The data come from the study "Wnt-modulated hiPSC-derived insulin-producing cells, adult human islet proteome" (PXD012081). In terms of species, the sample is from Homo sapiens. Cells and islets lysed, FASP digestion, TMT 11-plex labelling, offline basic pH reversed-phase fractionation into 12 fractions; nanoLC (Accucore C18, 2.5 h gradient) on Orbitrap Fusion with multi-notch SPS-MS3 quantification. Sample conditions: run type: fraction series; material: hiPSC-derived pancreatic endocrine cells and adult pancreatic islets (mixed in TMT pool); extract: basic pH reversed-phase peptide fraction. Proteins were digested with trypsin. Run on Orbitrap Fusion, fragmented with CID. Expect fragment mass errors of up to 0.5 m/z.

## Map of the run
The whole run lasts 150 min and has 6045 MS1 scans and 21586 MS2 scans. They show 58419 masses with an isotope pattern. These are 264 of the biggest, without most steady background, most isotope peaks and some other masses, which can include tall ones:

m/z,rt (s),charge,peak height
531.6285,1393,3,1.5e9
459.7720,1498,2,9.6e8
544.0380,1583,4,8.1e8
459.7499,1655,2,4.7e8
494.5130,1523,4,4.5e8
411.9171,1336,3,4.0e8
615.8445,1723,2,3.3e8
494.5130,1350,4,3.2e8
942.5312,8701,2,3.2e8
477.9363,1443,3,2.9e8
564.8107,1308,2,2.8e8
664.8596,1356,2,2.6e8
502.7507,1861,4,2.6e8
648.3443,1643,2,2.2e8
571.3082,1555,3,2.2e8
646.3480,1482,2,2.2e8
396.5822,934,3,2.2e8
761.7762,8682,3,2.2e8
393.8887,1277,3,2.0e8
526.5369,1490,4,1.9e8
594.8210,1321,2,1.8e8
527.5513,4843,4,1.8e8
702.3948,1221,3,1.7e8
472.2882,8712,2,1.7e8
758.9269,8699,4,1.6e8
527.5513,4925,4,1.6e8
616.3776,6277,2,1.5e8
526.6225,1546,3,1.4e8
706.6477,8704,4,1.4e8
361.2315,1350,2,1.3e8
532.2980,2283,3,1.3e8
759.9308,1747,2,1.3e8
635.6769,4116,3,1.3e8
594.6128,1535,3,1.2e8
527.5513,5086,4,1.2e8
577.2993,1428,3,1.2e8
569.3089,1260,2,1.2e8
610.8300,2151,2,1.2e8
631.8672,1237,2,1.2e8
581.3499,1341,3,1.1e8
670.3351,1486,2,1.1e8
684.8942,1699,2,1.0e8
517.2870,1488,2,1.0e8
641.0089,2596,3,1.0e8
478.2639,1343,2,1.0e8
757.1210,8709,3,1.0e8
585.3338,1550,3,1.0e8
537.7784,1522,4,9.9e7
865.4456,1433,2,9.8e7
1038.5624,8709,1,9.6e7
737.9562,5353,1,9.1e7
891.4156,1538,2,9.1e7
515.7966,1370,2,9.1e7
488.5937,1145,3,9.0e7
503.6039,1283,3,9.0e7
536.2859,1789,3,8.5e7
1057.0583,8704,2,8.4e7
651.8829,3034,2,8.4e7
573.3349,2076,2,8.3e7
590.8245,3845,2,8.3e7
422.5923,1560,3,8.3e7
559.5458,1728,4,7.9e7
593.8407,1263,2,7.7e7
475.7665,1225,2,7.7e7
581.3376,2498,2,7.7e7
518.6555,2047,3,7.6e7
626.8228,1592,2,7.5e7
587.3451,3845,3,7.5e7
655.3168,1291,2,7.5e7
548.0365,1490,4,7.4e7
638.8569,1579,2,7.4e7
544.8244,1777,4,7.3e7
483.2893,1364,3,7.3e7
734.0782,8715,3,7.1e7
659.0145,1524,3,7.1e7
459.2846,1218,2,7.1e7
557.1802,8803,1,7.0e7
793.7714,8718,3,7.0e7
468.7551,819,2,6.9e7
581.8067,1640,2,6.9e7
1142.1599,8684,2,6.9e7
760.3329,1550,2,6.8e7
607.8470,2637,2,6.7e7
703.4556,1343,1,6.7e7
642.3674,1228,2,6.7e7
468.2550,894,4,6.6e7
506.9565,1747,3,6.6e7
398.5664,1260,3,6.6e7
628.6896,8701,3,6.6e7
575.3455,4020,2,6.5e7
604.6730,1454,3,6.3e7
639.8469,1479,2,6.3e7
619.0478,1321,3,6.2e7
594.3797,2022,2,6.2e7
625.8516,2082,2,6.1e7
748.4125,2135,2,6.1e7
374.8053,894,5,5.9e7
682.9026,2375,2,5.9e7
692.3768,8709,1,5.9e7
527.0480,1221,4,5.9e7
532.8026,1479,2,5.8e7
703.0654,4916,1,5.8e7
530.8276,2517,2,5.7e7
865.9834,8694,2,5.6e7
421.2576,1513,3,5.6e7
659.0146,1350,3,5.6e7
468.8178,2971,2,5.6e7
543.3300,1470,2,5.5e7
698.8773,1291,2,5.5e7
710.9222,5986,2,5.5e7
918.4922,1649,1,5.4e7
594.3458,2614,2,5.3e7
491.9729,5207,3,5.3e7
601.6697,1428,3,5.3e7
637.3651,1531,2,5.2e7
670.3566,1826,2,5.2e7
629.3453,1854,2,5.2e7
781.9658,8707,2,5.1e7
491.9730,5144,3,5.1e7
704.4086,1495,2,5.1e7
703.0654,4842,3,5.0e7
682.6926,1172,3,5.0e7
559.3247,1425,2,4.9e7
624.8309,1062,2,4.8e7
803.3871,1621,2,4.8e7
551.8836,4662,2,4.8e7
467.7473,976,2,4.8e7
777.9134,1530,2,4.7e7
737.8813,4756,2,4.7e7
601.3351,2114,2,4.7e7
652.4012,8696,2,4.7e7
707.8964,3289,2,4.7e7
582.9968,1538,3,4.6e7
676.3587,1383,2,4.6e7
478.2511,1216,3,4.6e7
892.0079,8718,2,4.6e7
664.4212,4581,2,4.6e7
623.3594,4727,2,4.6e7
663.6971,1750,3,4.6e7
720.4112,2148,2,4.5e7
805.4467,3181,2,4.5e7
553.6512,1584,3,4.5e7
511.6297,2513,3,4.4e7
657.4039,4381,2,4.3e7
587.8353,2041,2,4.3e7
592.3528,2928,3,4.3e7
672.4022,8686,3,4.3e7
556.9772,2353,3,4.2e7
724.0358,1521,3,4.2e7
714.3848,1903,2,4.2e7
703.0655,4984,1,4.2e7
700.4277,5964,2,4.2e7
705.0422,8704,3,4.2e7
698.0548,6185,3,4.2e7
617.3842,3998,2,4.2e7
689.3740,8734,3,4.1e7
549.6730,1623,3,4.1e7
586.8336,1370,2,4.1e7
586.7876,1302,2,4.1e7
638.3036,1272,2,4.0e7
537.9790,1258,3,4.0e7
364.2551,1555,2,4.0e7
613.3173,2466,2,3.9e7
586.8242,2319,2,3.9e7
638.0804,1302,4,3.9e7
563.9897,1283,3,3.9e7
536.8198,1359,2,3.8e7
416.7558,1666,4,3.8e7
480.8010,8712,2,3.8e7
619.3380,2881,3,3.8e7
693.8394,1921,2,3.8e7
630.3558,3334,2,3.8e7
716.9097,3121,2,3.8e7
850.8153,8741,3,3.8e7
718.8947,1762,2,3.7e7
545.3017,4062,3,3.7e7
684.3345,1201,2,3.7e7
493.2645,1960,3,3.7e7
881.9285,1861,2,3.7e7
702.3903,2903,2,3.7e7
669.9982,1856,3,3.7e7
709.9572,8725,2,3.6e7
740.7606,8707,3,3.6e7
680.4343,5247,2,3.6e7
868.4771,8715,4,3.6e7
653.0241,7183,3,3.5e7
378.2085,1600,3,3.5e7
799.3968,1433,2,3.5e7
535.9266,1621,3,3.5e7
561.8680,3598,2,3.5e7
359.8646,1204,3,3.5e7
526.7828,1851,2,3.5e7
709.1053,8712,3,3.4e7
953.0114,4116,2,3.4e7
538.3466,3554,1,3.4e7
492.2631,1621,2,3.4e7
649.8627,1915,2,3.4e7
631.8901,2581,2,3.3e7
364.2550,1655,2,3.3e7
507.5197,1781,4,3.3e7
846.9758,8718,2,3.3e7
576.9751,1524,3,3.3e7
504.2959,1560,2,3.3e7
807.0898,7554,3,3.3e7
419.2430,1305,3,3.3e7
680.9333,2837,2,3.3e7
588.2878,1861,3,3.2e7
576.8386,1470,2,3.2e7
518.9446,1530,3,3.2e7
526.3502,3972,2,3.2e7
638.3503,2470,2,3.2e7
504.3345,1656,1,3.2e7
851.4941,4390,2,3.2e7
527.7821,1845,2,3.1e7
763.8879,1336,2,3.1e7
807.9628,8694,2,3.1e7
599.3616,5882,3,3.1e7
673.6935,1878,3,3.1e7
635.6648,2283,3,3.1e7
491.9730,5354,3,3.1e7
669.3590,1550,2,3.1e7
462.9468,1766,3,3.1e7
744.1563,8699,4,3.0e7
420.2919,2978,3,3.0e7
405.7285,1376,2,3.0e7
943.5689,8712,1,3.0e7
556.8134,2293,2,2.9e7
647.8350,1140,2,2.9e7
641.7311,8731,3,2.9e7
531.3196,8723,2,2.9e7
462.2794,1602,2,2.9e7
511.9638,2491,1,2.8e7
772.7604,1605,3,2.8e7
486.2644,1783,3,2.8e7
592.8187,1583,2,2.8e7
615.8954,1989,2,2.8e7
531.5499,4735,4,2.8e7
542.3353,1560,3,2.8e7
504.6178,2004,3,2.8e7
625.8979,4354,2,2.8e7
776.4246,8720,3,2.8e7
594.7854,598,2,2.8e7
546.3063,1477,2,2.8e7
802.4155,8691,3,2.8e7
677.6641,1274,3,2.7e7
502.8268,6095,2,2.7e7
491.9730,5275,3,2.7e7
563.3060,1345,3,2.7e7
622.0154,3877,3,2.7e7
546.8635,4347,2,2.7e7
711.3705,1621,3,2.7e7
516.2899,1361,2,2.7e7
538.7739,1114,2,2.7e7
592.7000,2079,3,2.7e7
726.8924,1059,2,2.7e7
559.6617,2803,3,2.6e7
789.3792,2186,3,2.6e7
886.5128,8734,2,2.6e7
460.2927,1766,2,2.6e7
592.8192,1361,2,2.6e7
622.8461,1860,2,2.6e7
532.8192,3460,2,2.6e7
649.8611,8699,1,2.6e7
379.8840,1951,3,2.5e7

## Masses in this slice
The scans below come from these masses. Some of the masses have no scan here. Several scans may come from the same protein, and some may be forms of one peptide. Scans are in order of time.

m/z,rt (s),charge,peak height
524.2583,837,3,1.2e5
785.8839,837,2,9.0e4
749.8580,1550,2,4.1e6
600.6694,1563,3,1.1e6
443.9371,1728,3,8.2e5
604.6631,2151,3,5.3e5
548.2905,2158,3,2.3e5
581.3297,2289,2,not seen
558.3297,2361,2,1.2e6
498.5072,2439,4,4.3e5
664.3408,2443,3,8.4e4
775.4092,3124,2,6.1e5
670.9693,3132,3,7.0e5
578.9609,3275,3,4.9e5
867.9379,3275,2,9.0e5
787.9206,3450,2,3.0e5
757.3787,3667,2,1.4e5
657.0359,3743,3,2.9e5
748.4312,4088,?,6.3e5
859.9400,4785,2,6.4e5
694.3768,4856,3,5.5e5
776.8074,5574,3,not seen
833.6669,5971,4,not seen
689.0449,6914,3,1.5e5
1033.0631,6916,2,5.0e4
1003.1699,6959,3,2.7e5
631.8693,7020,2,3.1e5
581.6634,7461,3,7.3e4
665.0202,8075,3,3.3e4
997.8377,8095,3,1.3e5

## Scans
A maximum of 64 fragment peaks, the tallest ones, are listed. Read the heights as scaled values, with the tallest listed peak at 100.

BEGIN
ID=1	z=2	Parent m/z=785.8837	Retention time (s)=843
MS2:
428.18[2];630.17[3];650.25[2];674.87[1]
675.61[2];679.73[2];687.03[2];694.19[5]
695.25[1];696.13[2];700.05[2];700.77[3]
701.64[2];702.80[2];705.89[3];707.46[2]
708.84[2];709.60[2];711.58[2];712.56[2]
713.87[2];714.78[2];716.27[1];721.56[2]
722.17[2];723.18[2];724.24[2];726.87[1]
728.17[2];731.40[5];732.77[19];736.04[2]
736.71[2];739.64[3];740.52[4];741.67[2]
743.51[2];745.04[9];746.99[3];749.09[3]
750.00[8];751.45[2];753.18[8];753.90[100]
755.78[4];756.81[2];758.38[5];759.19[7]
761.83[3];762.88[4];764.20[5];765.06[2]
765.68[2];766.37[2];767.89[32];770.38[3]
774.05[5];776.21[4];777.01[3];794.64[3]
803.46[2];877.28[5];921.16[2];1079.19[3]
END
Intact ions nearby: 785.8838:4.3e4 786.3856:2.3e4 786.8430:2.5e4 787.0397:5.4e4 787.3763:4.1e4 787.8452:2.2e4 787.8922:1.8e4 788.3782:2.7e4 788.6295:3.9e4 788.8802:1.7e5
Peptide call: (+229.16)-M(+15.99)DSDQVC(+57.02)NK(+229.16) - fairly confident, 90%
Fragment matches: [(650.25, "y3"), (694.19, "b4"), (695.25, "b4 iso1"), (749.09, "y4"), (877.28, "y5"), (1079.19, "y7")]

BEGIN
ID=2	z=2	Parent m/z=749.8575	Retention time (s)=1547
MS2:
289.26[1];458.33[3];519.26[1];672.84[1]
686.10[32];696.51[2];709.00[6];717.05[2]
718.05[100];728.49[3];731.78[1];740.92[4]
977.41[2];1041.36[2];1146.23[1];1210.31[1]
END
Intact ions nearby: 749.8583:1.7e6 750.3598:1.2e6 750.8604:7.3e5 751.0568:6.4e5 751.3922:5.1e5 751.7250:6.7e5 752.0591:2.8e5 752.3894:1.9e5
Peptide call: (+229.16)-LDVM(+15.99)M(+15.99)ETENR - fairly confident, 90%
Fragment matches: [(289.26, "y2"), (458.33, "b2"), (519.26, "y4"), (686.10, "b4-H2O"), (740.92, "parent-H2O++")]

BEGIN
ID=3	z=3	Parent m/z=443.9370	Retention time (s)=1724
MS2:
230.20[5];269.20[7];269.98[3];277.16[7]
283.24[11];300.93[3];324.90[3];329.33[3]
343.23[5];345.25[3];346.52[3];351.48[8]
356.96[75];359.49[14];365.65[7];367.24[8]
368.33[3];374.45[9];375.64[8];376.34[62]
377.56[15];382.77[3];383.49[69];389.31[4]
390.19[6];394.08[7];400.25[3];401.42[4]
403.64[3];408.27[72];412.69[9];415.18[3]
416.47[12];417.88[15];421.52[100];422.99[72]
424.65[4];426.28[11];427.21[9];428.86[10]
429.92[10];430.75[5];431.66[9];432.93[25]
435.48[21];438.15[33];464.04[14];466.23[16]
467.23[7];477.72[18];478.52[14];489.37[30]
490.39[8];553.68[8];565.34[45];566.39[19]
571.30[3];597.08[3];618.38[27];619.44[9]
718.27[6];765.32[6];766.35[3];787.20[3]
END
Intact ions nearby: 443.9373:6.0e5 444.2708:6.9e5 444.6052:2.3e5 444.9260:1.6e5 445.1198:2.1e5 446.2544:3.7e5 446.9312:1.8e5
Peptide call: (+229.16)-HVVM(+15.99)ELK(+229.16) - confident, 99%
Fragment matches: [(283.24, "b3++"), (356.96, "b4++"), (367.24, "b1"), (368.33, "b1 iso1"), (376.34, "y1"), (383.49, "y4++"), (421.52, "b5++"), (432.93, "y5++"), (466.23, "b2"), (477.72, "b6++"), (489.37, "y2"), (490.39, "y2 iso1"), (565.34, "b3"), (566.39, "b3 iso1"), (618.38, "y3"), (619.44, "y3 iso1")]

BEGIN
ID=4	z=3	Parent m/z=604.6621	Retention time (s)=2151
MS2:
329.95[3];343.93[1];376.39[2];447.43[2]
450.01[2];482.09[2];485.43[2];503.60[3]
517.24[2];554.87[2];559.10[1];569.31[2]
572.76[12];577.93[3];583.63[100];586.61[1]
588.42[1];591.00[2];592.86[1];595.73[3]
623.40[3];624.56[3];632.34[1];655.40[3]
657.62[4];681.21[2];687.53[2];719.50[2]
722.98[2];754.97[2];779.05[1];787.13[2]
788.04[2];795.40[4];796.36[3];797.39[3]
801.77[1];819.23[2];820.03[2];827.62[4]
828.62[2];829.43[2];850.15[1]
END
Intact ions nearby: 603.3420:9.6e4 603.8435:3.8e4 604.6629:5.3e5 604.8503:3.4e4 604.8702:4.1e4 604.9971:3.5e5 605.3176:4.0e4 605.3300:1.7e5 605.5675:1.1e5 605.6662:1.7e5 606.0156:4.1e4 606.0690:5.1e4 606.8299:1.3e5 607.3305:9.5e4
Peptide call: (+229.16)-K(+229.16)VM(+15.99)EAFEQAER - fairly confident, 90%
Fragment matches: [(655.40, "b7++"), (719.50, "b8++")]

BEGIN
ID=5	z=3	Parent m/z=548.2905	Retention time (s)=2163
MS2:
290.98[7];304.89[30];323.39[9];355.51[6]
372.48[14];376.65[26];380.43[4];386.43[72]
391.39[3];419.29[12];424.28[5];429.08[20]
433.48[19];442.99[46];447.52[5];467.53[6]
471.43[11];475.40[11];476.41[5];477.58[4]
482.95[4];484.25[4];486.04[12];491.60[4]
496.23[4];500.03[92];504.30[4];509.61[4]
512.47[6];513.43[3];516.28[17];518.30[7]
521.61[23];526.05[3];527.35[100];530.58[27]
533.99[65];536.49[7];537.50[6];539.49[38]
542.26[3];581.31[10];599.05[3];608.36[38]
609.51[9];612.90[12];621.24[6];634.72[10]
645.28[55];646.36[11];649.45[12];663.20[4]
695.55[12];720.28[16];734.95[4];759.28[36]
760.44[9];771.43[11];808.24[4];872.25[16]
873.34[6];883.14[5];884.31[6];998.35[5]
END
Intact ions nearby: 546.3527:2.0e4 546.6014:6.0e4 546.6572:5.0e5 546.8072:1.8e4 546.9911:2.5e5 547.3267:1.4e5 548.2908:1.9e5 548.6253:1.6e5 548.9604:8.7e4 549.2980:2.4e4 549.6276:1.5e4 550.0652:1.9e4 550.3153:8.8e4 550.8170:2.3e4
Peptide call: (+229.16)-LQHYINPEPM(+15.99)R - confident, 99%
Fragment matches: [(304.89, "b3++"), (323.39, "y5++"), (380.43, "y6++"), (386.43, "b4++"), (419.29, "y3"), (442.99, "b5++"), (471.43, "b2"), (500.03, "b6++"), (518.30, "y8++"), (539.49, "b7-H2O++"), (608.36, "b3"), (609.51, "b3 iso1"), (612.90, "b8++"), (645.28, "y5"), (646.36, "y5 iso1"), (734.95, "b10++"), (759.28, "y6"), (760.44, "y6 iso1"), (771.43, "b4"), (872.25, "y7"), (873.34, "y7 iso1")]

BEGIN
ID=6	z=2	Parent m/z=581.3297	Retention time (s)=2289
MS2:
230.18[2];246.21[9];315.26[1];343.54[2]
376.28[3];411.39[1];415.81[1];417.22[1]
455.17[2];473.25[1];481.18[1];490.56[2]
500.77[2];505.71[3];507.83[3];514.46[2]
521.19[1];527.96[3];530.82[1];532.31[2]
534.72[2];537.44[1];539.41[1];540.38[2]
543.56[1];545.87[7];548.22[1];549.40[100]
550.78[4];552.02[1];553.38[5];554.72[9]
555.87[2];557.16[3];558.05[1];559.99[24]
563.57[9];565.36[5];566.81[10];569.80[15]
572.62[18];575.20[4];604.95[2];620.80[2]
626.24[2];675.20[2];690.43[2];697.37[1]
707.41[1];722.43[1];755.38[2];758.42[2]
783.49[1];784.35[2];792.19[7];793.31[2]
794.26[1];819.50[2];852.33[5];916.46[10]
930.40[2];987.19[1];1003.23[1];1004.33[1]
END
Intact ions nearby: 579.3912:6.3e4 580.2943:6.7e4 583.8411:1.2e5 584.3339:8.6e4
Peptide call: (+229.16)-IM(+15.99)LSPEAR - fairly confident, 90%
Fragment matches: [(246.21, "y2"), (343.54, "b1"), (490.56, "b2"), (572.62, "parent-H2O++"), (690.43, "b4"), (916.46, "b6")]

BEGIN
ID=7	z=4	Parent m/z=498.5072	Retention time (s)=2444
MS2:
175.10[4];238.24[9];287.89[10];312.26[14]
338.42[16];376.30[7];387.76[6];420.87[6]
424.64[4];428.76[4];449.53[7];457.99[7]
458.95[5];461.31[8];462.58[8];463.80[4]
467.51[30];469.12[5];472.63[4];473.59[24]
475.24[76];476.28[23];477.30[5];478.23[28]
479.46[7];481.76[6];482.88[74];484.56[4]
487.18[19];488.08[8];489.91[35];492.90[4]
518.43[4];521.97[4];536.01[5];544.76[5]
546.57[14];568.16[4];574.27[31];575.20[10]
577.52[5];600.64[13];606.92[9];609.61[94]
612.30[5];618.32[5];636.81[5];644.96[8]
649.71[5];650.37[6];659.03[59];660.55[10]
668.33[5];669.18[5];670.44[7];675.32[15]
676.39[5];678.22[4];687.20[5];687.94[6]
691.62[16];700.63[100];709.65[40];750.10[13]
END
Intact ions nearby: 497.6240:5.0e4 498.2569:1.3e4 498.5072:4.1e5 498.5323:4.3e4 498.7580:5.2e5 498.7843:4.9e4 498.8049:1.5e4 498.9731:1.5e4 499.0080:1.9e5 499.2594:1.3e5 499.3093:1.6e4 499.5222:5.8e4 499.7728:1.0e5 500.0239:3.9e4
Peptide call: (+229.16)-AM(+15.99)LGTHTMEVTVYHR - confident, 98%
Fragment matches: [(175.10, "y1"), (238.24, "y3++"), (287.89, "y4++"), (312.26, "y2"), (338.42, "y5++"), (475.24, "y3"), (476.28, "y3 iso1"), (574.27, "y4"), (575.20, "y4 iso1"), (609.61, "b9++"), (618.32, "b4"), (636.81, "y10++"), (659.03, "b10++"), (675.32, "y5"), (676.39, "y5 iso1"), (700.63, "b11-H2O++"), (709.65, "b11++"), (750.10, "b12-H2O++")]

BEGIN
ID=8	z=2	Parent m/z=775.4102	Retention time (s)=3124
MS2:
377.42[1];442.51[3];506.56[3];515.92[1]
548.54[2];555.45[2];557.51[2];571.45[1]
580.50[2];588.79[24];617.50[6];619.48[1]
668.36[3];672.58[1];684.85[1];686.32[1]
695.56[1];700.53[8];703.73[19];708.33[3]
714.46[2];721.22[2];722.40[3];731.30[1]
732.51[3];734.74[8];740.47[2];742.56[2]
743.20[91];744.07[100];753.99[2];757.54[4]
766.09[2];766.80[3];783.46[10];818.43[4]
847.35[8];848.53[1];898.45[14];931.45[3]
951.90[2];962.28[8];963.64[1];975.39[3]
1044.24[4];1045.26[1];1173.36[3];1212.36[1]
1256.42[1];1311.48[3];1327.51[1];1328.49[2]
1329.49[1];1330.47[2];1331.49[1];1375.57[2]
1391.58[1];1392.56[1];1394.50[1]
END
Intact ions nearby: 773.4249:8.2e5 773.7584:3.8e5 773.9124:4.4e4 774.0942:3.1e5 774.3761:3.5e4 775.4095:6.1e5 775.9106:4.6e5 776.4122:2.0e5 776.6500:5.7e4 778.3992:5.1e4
Peptide call: (+229.16)-M(+15.99)ELIDDNTVVR - confident, 99%
Fragment matches: [(732.51, "b4"), (818.43, "y7"), (847.35, "b5"), (848.53, "b5 iso1"), (931.45, "y8"), (962.28, "b6")]

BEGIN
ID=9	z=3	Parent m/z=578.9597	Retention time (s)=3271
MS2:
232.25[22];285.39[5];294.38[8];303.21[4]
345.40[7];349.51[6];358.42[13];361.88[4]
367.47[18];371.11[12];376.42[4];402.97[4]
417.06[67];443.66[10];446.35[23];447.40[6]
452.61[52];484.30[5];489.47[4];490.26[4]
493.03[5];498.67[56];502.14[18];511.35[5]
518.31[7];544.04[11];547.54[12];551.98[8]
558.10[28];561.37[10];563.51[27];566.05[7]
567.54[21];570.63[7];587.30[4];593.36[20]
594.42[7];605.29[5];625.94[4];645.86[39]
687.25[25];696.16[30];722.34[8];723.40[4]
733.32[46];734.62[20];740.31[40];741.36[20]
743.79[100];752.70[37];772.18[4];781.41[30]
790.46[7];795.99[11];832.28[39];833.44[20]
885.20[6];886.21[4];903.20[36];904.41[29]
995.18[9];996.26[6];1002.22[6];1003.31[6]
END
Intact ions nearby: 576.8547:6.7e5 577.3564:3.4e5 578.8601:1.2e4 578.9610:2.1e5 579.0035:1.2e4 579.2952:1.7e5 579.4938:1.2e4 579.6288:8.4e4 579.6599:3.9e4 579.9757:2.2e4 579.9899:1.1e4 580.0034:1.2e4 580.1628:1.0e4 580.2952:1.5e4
Peptide call: (+229.16)-SGGSSQVYFM(+15.99)TLGR - confident, 99%
Fragment matches: [(232.25, "y2"), (417.06, "b7++"), (446.35, "y4"), (447.40, "y4 iso1"), (452.61, "y7++"), (498.67, "b8++"), (502.14, "y8++"), (518.31, "b4"), (587.30, "b5-H2O"), (593.36, "y5"), (594.42, "y5 iso1"), (605.29, "b5"), (696.16, "b11++"), (722.34, "y6-H2O"), (733.32, "b6"), (740.31, "y6"), (741.36, "y6 iso1"), (752.70, "b12++"), (832.28, "b7"), (833.44, "b7 iso1"), (903.20, "y7")]

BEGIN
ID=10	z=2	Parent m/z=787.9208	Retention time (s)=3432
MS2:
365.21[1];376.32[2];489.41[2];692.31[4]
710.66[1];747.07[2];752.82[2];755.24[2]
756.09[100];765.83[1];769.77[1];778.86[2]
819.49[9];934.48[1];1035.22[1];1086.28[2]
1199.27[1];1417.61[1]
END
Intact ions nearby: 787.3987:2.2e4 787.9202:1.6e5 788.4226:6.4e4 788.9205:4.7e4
Peptide call: (+229.16)-YM(+15.99)TDGC(+57.02)LLK(+229.16) - confident, 99%
Fragment matches: [(376.32, "y1"), (756.09, "b4"), (819.49, "y5"), (1086.28, "b7")]

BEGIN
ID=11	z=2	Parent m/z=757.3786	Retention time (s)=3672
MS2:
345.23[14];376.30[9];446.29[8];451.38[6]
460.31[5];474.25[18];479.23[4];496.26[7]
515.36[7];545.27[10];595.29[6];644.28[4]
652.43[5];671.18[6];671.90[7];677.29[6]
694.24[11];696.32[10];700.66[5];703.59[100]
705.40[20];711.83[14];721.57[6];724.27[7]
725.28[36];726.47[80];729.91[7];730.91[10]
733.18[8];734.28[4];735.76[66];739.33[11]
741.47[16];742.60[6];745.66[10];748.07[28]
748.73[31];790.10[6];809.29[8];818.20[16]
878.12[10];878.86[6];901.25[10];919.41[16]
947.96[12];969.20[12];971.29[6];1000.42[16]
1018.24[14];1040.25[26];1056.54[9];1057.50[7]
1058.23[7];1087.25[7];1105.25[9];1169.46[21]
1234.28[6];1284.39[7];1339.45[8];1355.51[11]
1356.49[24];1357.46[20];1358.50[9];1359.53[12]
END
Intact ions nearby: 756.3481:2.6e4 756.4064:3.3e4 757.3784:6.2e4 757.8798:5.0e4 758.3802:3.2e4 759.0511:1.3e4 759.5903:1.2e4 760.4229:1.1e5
Peptide call: (+229.16)-DEAC(+57.02)LTVSFSR - confident, 99%
Fragment matches: [(345.23, "b1"), (446.29, "a2"), (474.25, "b2"), (479.23, "y4-NH3"), (496.26, "y4"), (545.27, "b3"), (595.29, "y5"), (677.29, "a4"), (696.32, "y6"), (705.40, "b4"), (809.29, "y7"), (818.20, "b5"), (901.25, "b6-H2O"), (919.41, "b6"), (969.20, "y8"), (1000.42, "b7-H2O"), (1018.24, "b7"), (1040.25, "y9"), (1105.25, "b8"), (1169.46, "y10"), (1339.45, "b10")]

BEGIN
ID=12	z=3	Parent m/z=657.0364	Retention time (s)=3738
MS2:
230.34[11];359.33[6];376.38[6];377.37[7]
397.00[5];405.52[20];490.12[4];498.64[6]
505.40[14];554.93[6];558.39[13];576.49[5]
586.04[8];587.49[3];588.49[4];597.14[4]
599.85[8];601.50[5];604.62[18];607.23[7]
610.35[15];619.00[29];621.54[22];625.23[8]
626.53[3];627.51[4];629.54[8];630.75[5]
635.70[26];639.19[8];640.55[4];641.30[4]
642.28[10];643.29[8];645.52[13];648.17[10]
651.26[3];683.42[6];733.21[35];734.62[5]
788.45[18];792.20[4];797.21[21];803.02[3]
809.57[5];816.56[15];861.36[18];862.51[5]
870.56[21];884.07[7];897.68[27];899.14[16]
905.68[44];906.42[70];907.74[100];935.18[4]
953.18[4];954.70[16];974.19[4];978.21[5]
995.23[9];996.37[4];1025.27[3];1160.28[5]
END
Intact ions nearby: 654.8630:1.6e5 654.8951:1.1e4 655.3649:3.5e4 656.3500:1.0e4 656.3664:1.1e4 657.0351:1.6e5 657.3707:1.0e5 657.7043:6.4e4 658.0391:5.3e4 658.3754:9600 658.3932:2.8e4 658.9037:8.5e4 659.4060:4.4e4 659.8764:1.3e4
Peptide call: (+229.16)-FQVEQIGENK(+229.16)YR - confident, 99%
Fragment matches: [(405.52, "y4++"), (505.40, "b2"), (554.93, "y7++"), (619.00, "y8++"), (683.42, "y9++"), (733.21, "b4 or y10++"), (797.21, "y11++"), (809.57, "y4"), (816.56, "b10++"), (861.36, "b5"), (862.51, "b5 iso1"), (897.68, "b11++"), (995.23, "y6"), (996.37, "y6 iso1")]

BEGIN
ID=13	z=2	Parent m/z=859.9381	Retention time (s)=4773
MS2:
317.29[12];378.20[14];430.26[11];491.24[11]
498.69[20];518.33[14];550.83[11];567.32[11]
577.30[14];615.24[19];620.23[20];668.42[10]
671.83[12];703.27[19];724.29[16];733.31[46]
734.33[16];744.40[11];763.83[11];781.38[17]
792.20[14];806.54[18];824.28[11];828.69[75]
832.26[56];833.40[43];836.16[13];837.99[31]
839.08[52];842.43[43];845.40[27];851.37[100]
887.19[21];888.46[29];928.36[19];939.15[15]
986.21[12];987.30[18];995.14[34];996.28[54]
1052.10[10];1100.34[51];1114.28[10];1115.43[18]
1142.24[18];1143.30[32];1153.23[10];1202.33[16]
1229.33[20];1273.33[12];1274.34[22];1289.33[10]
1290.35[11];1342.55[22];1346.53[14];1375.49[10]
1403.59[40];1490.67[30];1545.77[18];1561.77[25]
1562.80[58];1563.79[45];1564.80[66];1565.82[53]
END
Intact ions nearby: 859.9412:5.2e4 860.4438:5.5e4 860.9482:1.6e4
Relative to scan 9, the neutral mass is about 16.00 Da lighter. Recurring here: scan 9's b4, b6 and b7. Shifted by that mass: scan 9's y6 to 724.29, y7 to 887.19.
Peptide call: (+229.16)-SGGSSQVYFMTLGR - confident, 99%
Fragment matches: [(518.33, "b4"), (577.30, "y5 or a5"), (724.29, "y6"), (733.31, "b6"), (734.33, "b6 iso1"), (832.26, "b7"), (887.19, "y7"), (986.21, "y8"), (995.14, "b8"), (1114.28, "y9"), (1142.24, "b9"), (1273.33, "b10"), (1346.53, "a11")]

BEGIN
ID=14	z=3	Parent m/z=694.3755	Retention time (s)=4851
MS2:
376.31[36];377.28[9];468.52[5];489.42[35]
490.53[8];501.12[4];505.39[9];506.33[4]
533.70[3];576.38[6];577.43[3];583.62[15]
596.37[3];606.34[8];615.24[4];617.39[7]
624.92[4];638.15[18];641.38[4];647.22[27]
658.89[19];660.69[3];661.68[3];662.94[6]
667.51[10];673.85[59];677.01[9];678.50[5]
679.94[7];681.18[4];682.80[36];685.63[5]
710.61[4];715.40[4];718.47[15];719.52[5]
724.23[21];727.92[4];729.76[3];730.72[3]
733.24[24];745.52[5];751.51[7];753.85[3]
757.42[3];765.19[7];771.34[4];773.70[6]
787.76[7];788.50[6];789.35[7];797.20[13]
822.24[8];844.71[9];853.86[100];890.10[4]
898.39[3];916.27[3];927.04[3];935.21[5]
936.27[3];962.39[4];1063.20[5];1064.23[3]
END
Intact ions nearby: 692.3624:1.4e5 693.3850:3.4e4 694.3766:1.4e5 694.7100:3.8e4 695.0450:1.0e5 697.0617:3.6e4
Peptide call: (+229.16)-M(+15.99)C(+57.02)ADVLQQTATQIK(+229.16) - confident, 99%
Fragment matches: [(376.31, "y1"), (489.42, "y2"), (490.53, "y2 iso1"), (617.39, "y3"), (647.22, "b9++"), (679.94, "y10++"), (682.80, "b10++"), (718.47, "y4"), (719.52, "y4 iso1"), (733.24, "b11++"), (797.20, "b12++"), (822.24, "b5"), (844.71, "b13-H2O++ or y13-NH3++"), (853.86, "b13++")]

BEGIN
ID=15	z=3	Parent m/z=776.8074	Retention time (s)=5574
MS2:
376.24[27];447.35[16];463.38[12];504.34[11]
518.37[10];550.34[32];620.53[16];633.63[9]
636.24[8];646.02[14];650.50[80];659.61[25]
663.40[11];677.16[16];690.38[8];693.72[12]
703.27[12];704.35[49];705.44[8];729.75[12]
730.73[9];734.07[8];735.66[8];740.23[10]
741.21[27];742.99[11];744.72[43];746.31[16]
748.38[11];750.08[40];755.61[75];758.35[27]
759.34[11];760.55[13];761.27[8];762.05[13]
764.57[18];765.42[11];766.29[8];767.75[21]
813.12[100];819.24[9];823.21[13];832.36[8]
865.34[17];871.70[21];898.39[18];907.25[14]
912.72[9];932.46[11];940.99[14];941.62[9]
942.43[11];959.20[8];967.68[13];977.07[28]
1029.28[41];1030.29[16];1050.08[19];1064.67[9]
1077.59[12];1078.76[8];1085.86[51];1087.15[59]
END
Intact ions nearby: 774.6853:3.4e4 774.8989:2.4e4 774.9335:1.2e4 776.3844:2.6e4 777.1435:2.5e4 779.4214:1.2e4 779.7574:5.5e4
Peptide call: (+229.16)-GTGTIIVAK(+229.16)PLDAEQK(+229.16) - confident, 99%
Fragment matches: [(376.24, "y1"), (504.34, "y2"), (650.50, "b9++"), (704.35, "y4"), (705.44, "y4 iso1"), (729.75, "y9++"), (755.61, "b11++"), (813.12, "b12++"), (819.24, "y5"), (871.70, "b7"), (932.46, "y6"), (942.43, "b8 or y13++"), (977.07, "b15++"), (1029.28, "y7"), (1030.29, "y7 iso1")]

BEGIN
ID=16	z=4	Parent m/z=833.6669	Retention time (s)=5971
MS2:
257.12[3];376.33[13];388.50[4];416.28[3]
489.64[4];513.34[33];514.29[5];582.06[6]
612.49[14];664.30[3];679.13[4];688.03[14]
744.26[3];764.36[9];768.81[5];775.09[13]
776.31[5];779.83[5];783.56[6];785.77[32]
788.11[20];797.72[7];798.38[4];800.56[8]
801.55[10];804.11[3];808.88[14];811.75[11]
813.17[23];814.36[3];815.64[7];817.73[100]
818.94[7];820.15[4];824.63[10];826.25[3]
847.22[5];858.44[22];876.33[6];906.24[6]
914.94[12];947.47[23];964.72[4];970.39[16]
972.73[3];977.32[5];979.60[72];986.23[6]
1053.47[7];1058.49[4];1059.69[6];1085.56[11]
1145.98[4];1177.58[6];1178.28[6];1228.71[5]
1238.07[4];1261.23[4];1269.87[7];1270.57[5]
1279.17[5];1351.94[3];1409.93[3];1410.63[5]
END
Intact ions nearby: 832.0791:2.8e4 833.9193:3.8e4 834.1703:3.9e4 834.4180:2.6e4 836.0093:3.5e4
Peptide call: (+229.16)-ADEM(+15.99)YDK(+229.16)C(+57.02)IDLEPDNATTYVHK(+229.16) - confident, 99%
Fragment matches: [(376.33, "y1"), (416.28, "b2"), (513.34, "y2"), (514.29, "y2 iso1"), (612.49, "y3"), (688.03, "y10++"), (788.11, "y16+++"), (808.88, "y12++"), (858.44, "b10++ or y5-H2O"), (914.94, "b11++"), (970.39, "b6"), (979.60, "b12++"), (1085.56, "b14++"), (1178.28, "b16++"), (1228.71, "b17++"), (1279.17, "b18++")]

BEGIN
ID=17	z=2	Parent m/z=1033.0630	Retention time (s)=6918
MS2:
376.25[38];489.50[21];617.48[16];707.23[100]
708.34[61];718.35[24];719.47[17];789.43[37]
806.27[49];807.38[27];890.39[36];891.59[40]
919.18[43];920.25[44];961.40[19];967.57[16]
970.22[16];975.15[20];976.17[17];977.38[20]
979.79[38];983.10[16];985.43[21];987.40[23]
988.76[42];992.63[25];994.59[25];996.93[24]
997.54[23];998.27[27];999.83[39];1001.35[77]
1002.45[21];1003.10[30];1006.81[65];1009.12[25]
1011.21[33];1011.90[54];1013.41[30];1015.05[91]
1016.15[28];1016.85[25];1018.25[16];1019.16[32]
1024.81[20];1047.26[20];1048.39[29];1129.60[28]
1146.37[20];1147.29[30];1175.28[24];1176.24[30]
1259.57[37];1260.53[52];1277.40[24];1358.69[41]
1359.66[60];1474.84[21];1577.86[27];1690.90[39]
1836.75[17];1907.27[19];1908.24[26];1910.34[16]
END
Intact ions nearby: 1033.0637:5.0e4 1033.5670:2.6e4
Against scan 14, the neutral mass is about 15.99 Da lighter. Recurring here: scan 14's y1, y3 and y4. Shifted by that mass: scan 14's b5 to 806.27.
Peptide call: (+229.16)-MC(+57.02)ADVLQQTATQIK(+229.16) - confident, 99%
Fragment matches: [(376.25, "y1"), (617.48, "y3"), (707.23, "b4"), (718.35, "y4"), (789.43, "y5"), (806.27, "b5"), (807.38, "b5 iso1"), (890.39, "y6"), (1129.60, "y8-NH3"), (1259.57, "y9"), (1358.69, "y10")]

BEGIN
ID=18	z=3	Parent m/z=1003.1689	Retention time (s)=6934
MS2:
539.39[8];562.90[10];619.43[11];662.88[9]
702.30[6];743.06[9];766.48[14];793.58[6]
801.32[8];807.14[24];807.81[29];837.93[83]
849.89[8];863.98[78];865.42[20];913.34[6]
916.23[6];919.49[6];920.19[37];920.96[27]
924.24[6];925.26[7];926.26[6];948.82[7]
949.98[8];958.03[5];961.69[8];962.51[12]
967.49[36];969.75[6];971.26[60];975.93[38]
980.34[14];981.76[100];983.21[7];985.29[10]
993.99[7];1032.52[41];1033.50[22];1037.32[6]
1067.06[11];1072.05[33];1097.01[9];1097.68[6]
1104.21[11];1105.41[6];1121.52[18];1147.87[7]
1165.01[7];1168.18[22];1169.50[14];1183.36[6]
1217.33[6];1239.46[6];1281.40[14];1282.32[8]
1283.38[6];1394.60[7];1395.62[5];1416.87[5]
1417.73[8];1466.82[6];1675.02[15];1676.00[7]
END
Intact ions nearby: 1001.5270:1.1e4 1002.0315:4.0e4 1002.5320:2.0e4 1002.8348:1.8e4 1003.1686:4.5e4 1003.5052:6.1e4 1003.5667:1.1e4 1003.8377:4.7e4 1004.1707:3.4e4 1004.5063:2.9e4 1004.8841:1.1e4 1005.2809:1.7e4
Peptide call: (+229.16)-YK(+229.16)YPNISC(+57.02)ELLTSDVSQM(+15.99)NDR - confident, 99%
Fragment matches: [(562.90, "b5++"), (619.43, "b6++"), (662.88, "b7++"), (743.06, "b8++"), (807.81, "b9++"), (863.98, "b10++"), (865.42, "y7"), (913.34, "b3"), (920.19, "b11++"), (971.26, "b12++"), (980.34, "y8"), (1072.05, "b14++"), (1121.52, "b15++"), (1165.01, "b16++"), (1168.18, "y10"), (1281.40, "y11"), (1282.32, "y11 iso1"), (1394.60, "y12"), (1395.62, "y12 iso1"), (1466.82, "b8-H2O")]

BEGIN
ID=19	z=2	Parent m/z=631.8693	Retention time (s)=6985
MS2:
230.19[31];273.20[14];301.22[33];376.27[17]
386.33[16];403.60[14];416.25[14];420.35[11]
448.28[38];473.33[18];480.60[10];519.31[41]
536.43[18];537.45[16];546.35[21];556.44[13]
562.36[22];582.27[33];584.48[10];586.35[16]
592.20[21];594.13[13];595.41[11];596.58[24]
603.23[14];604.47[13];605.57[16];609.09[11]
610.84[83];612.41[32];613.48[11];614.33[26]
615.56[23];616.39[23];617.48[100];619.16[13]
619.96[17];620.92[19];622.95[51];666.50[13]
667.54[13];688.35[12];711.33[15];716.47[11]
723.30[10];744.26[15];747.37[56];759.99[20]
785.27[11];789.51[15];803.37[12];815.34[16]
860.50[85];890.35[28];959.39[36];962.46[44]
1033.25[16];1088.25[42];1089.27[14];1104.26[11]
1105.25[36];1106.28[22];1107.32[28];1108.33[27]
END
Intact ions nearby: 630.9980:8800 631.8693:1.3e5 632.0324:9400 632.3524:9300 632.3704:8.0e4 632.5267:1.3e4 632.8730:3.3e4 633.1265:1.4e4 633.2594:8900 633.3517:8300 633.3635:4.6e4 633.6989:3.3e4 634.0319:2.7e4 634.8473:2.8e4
Peptide call: (+229.16)-AFADLLVER - confident, 99%
Fragment matches: [(273.20, "a1"), (301.22, "b1"), (420.35, "a2"), (448.28, "b2"), (519.31, "b3"), (622.95, "parent-H2O++"), (744.26, "y6"), (747.37, "b5"), (815.34, "y7"), (860.50, "b6"), (962.46, "y8")]

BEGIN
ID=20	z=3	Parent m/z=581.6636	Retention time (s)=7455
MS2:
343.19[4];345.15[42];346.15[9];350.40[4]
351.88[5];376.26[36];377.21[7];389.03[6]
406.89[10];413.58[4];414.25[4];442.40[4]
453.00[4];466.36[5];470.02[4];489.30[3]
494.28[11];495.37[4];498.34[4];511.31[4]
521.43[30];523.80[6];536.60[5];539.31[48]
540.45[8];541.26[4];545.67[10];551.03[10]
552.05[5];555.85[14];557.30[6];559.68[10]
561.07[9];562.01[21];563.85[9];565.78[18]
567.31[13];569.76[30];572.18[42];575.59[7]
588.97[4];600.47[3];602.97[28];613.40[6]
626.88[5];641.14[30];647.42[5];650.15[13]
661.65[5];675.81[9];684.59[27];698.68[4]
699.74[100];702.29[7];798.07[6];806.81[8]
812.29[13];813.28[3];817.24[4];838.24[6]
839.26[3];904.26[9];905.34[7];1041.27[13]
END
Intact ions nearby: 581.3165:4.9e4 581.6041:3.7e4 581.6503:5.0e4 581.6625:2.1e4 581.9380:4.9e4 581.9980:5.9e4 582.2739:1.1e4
Peptide call: (+229.16)-LQEVLNDYYK(+229.16) - confident, 99%
Fragment matches: [(343.19, "b1"), (376.26, "y1"), (377.21, "y1 iso1"), (406.89, "b5++"), (466.36, "y5++"), (521.43, "b7++"), (539.31, "y2"), (540.45, "y2 iso1"), (572.18, "y7++ or a3"), (600.47, "b3"), (602.97, "b8++"), (684.59, "b9++"), (702.29, "y3"), (812.29, "b5"), (813.28, "b5 iso1")]

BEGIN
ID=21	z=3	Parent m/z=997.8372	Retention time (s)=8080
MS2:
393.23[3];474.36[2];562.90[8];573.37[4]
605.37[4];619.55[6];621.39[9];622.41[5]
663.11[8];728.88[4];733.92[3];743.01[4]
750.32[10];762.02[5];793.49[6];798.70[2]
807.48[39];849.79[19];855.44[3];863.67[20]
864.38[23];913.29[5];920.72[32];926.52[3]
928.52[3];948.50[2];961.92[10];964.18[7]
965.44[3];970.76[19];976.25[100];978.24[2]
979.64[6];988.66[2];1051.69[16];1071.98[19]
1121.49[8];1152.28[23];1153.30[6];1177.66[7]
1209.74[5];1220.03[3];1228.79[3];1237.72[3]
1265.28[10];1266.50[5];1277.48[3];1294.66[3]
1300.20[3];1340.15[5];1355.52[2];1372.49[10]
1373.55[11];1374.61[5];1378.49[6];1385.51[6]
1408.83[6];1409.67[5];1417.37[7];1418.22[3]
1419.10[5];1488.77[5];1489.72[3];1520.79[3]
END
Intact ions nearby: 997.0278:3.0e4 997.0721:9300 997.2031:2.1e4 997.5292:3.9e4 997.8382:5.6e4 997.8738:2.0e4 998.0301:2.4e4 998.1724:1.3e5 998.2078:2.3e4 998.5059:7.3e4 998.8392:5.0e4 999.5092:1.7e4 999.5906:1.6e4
Against scan 18, this peptide measures about 16.00 Da lighter. Shared peaks include scan 18's b3, b9++, b10++ and b14++. Shifted by that mass: scan 18's y8 to 964.18, y10 to 1152.28, y11 to 1265.28, y12 to 1378.49.
Peptide call: (+229.16)-YK(+229.16)YPNISC(+57.02)ELLTSDVSQMNDR - confident, 99%
Fragment matches: [(393.23, "b1"), (663.11, "y5"), (750.32, "b2 or y6"), (807.48, "b9++"), (864.38, "b10++"), (913.29, "b3"), (920.72, "b11++"), (961.92, "b12-H2O++"), (964.18, "y8"), (970.76, "b12++"), (1071.98, "b14++"), (1152.28, "y10"), (1153.30, "y10 iso1"), (1237.72, "b6"), (1265.28, "y11"), (1294.66, "b18++"), (1300.20, "y20++"), (1378.49, "y12")]

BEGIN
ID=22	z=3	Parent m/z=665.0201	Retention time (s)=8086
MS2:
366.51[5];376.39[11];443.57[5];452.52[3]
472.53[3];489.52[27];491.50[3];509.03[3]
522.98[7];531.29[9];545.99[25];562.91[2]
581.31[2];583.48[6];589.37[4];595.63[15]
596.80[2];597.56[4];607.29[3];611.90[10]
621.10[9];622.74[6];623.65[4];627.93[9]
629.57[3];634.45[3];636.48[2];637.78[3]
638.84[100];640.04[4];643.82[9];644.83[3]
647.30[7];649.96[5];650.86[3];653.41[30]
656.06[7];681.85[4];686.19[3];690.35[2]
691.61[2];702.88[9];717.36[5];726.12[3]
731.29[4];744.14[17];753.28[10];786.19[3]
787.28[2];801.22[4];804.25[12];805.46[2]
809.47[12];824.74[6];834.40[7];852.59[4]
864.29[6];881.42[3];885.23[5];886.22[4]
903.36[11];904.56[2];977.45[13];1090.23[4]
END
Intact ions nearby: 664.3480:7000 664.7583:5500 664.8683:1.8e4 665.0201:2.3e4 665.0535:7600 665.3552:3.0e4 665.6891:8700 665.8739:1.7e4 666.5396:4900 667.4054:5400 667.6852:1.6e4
Peptide call: (+229.16)-YIN(+0.98)ENLIVNTDELGR - tentative, 60%; else (+229.16)-YINEN(+0.98)LIVNTDELGR - doubtful, 35%
The fragments leave the site open.
Fragment matches under the best match: [(545.99, "b7++"), (595.63, "b8++"), (621.10, "b3"), (690.35, "y6"), (702.88, "b10++"), (744.14, "y13++"), (804.25, "y7"), (864.29, "b5"), (903.36, "y8"), (977.45, "b6")]

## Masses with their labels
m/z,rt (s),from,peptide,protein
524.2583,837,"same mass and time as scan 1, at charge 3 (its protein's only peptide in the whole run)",(+229.16)-M(+15.99)DSDQVC(+57.02)NK(+229.16),SPG11 (rests on one peptide)
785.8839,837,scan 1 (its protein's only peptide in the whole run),(+229.16)-M(+15.99)DSDQVC(+57.02)NK(+229.16),SPG11 (rests on one peptide)
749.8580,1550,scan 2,(+229.16)-LDVM(+15.99)M(+15.99)ETENR,GAA
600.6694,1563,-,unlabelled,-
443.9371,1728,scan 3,(+229.16)-HVVM(+15.99)ELK(+229.16),KNTC1
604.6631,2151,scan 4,(+229.16)-K(+229.16)VM(+15.99)EAFEQAER,BCKDHA
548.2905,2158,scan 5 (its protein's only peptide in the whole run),(+229.16)-LQHYINPEPM(+15.99)R,PGAP4 (rests on one peptide)
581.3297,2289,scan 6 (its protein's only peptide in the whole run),(+229.16)-IM(+15.99)LSPEAR,NADK (rests on one peptide)
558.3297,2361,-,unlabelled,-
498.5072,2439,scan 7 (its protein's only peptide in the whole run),(+229.16)-AM(+15.99)LGTHTMEVTVYHR,PMEL (rests on one peptide)
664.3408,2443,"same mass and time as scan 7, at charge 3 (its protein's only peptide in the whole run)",(+229.16)-AM(+15.99)LGTHTMEVTVYHR,PMEL (rests on one peptide)
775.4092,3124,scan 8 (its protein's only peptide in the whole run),(+229.16)-M(+15.99)ELIDDNTVVR,ESRP1 (rests on one peptide)
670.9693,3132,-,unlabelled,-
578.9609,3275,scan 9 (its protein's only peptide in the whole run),(+229.16)-SGGSSQVYFM(+15.99)TLGR,MAP4K4 (rests on one peptide)
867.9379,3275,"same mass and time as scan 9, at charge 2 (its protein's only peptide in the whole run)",(+229.16)-SGGSSQVYFM(+15.99)TLGR,MAP4K4 (rests on one peptide)
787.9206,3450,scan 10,(+229.16)-YM(+15.99)TDGC(+57.02)LLK(+229.16),DHX40
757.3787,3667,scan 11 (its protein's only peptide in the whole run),(+229.16)-DEAC(+57.02)LTVSFSR,RABGGTA (rests on one peptide)
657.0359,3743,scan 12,(+229.16)-FQVEQIGENK(+229.16)YR,MACF1
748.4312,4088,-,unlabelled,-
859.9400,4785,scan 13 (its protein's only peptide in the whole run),(+229.16)-SGGSSQVYFMTLGR,MAP4K4 (rests on one peptide)
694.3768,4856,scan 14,(+229.16)-M(+15.99)C(+57.02)ADVLQQTATQIK(+229.16),MED24
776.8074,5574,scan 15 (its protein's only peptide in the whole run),(+229.16)-GTGTIIVAK(+229.16)PLDAEQK(+229.16),FAT1 (rests on one peptide)
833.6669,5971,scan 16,(+229.16)-ADEM(+15.99)YDK(+229.16)C(+57.02)IDLEPDNATTYVHK(+229.16),TOMM70
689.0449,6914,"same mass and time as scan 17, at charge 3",(+229.16)-MC(+57.02)ADVLQQTATQIK(+229.16),MED24
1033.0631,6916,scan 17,(+229.16)-MC(+57.02)ADVLQQTATQIK(+229.16),MED24
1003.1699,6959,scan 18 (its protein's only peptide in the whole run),(+229.16)-YK(+229.16)YPNISC(+57.02)ELLTSDVSQM(+15.99)NDR,PPP6R3 (rests on one peptide)
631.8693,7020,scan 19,(+229.16)-AFADLLVER,TTC28
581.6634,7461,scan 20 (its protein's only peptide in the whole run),(+229.16)-LQEVLNDYYK(+229.16),LTV1 (rests on one peptide)
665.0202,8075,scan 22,(+229.16)-YIN(+0.98)ENLIVNTDELGR (site uncertain),TCP1
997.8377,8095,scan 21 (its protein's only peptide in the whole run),(+229.16)-YK(+229.16)YPNISC(+57.02)ELLTSDVSQMNDR,PPP6R3 (rests on one peptide)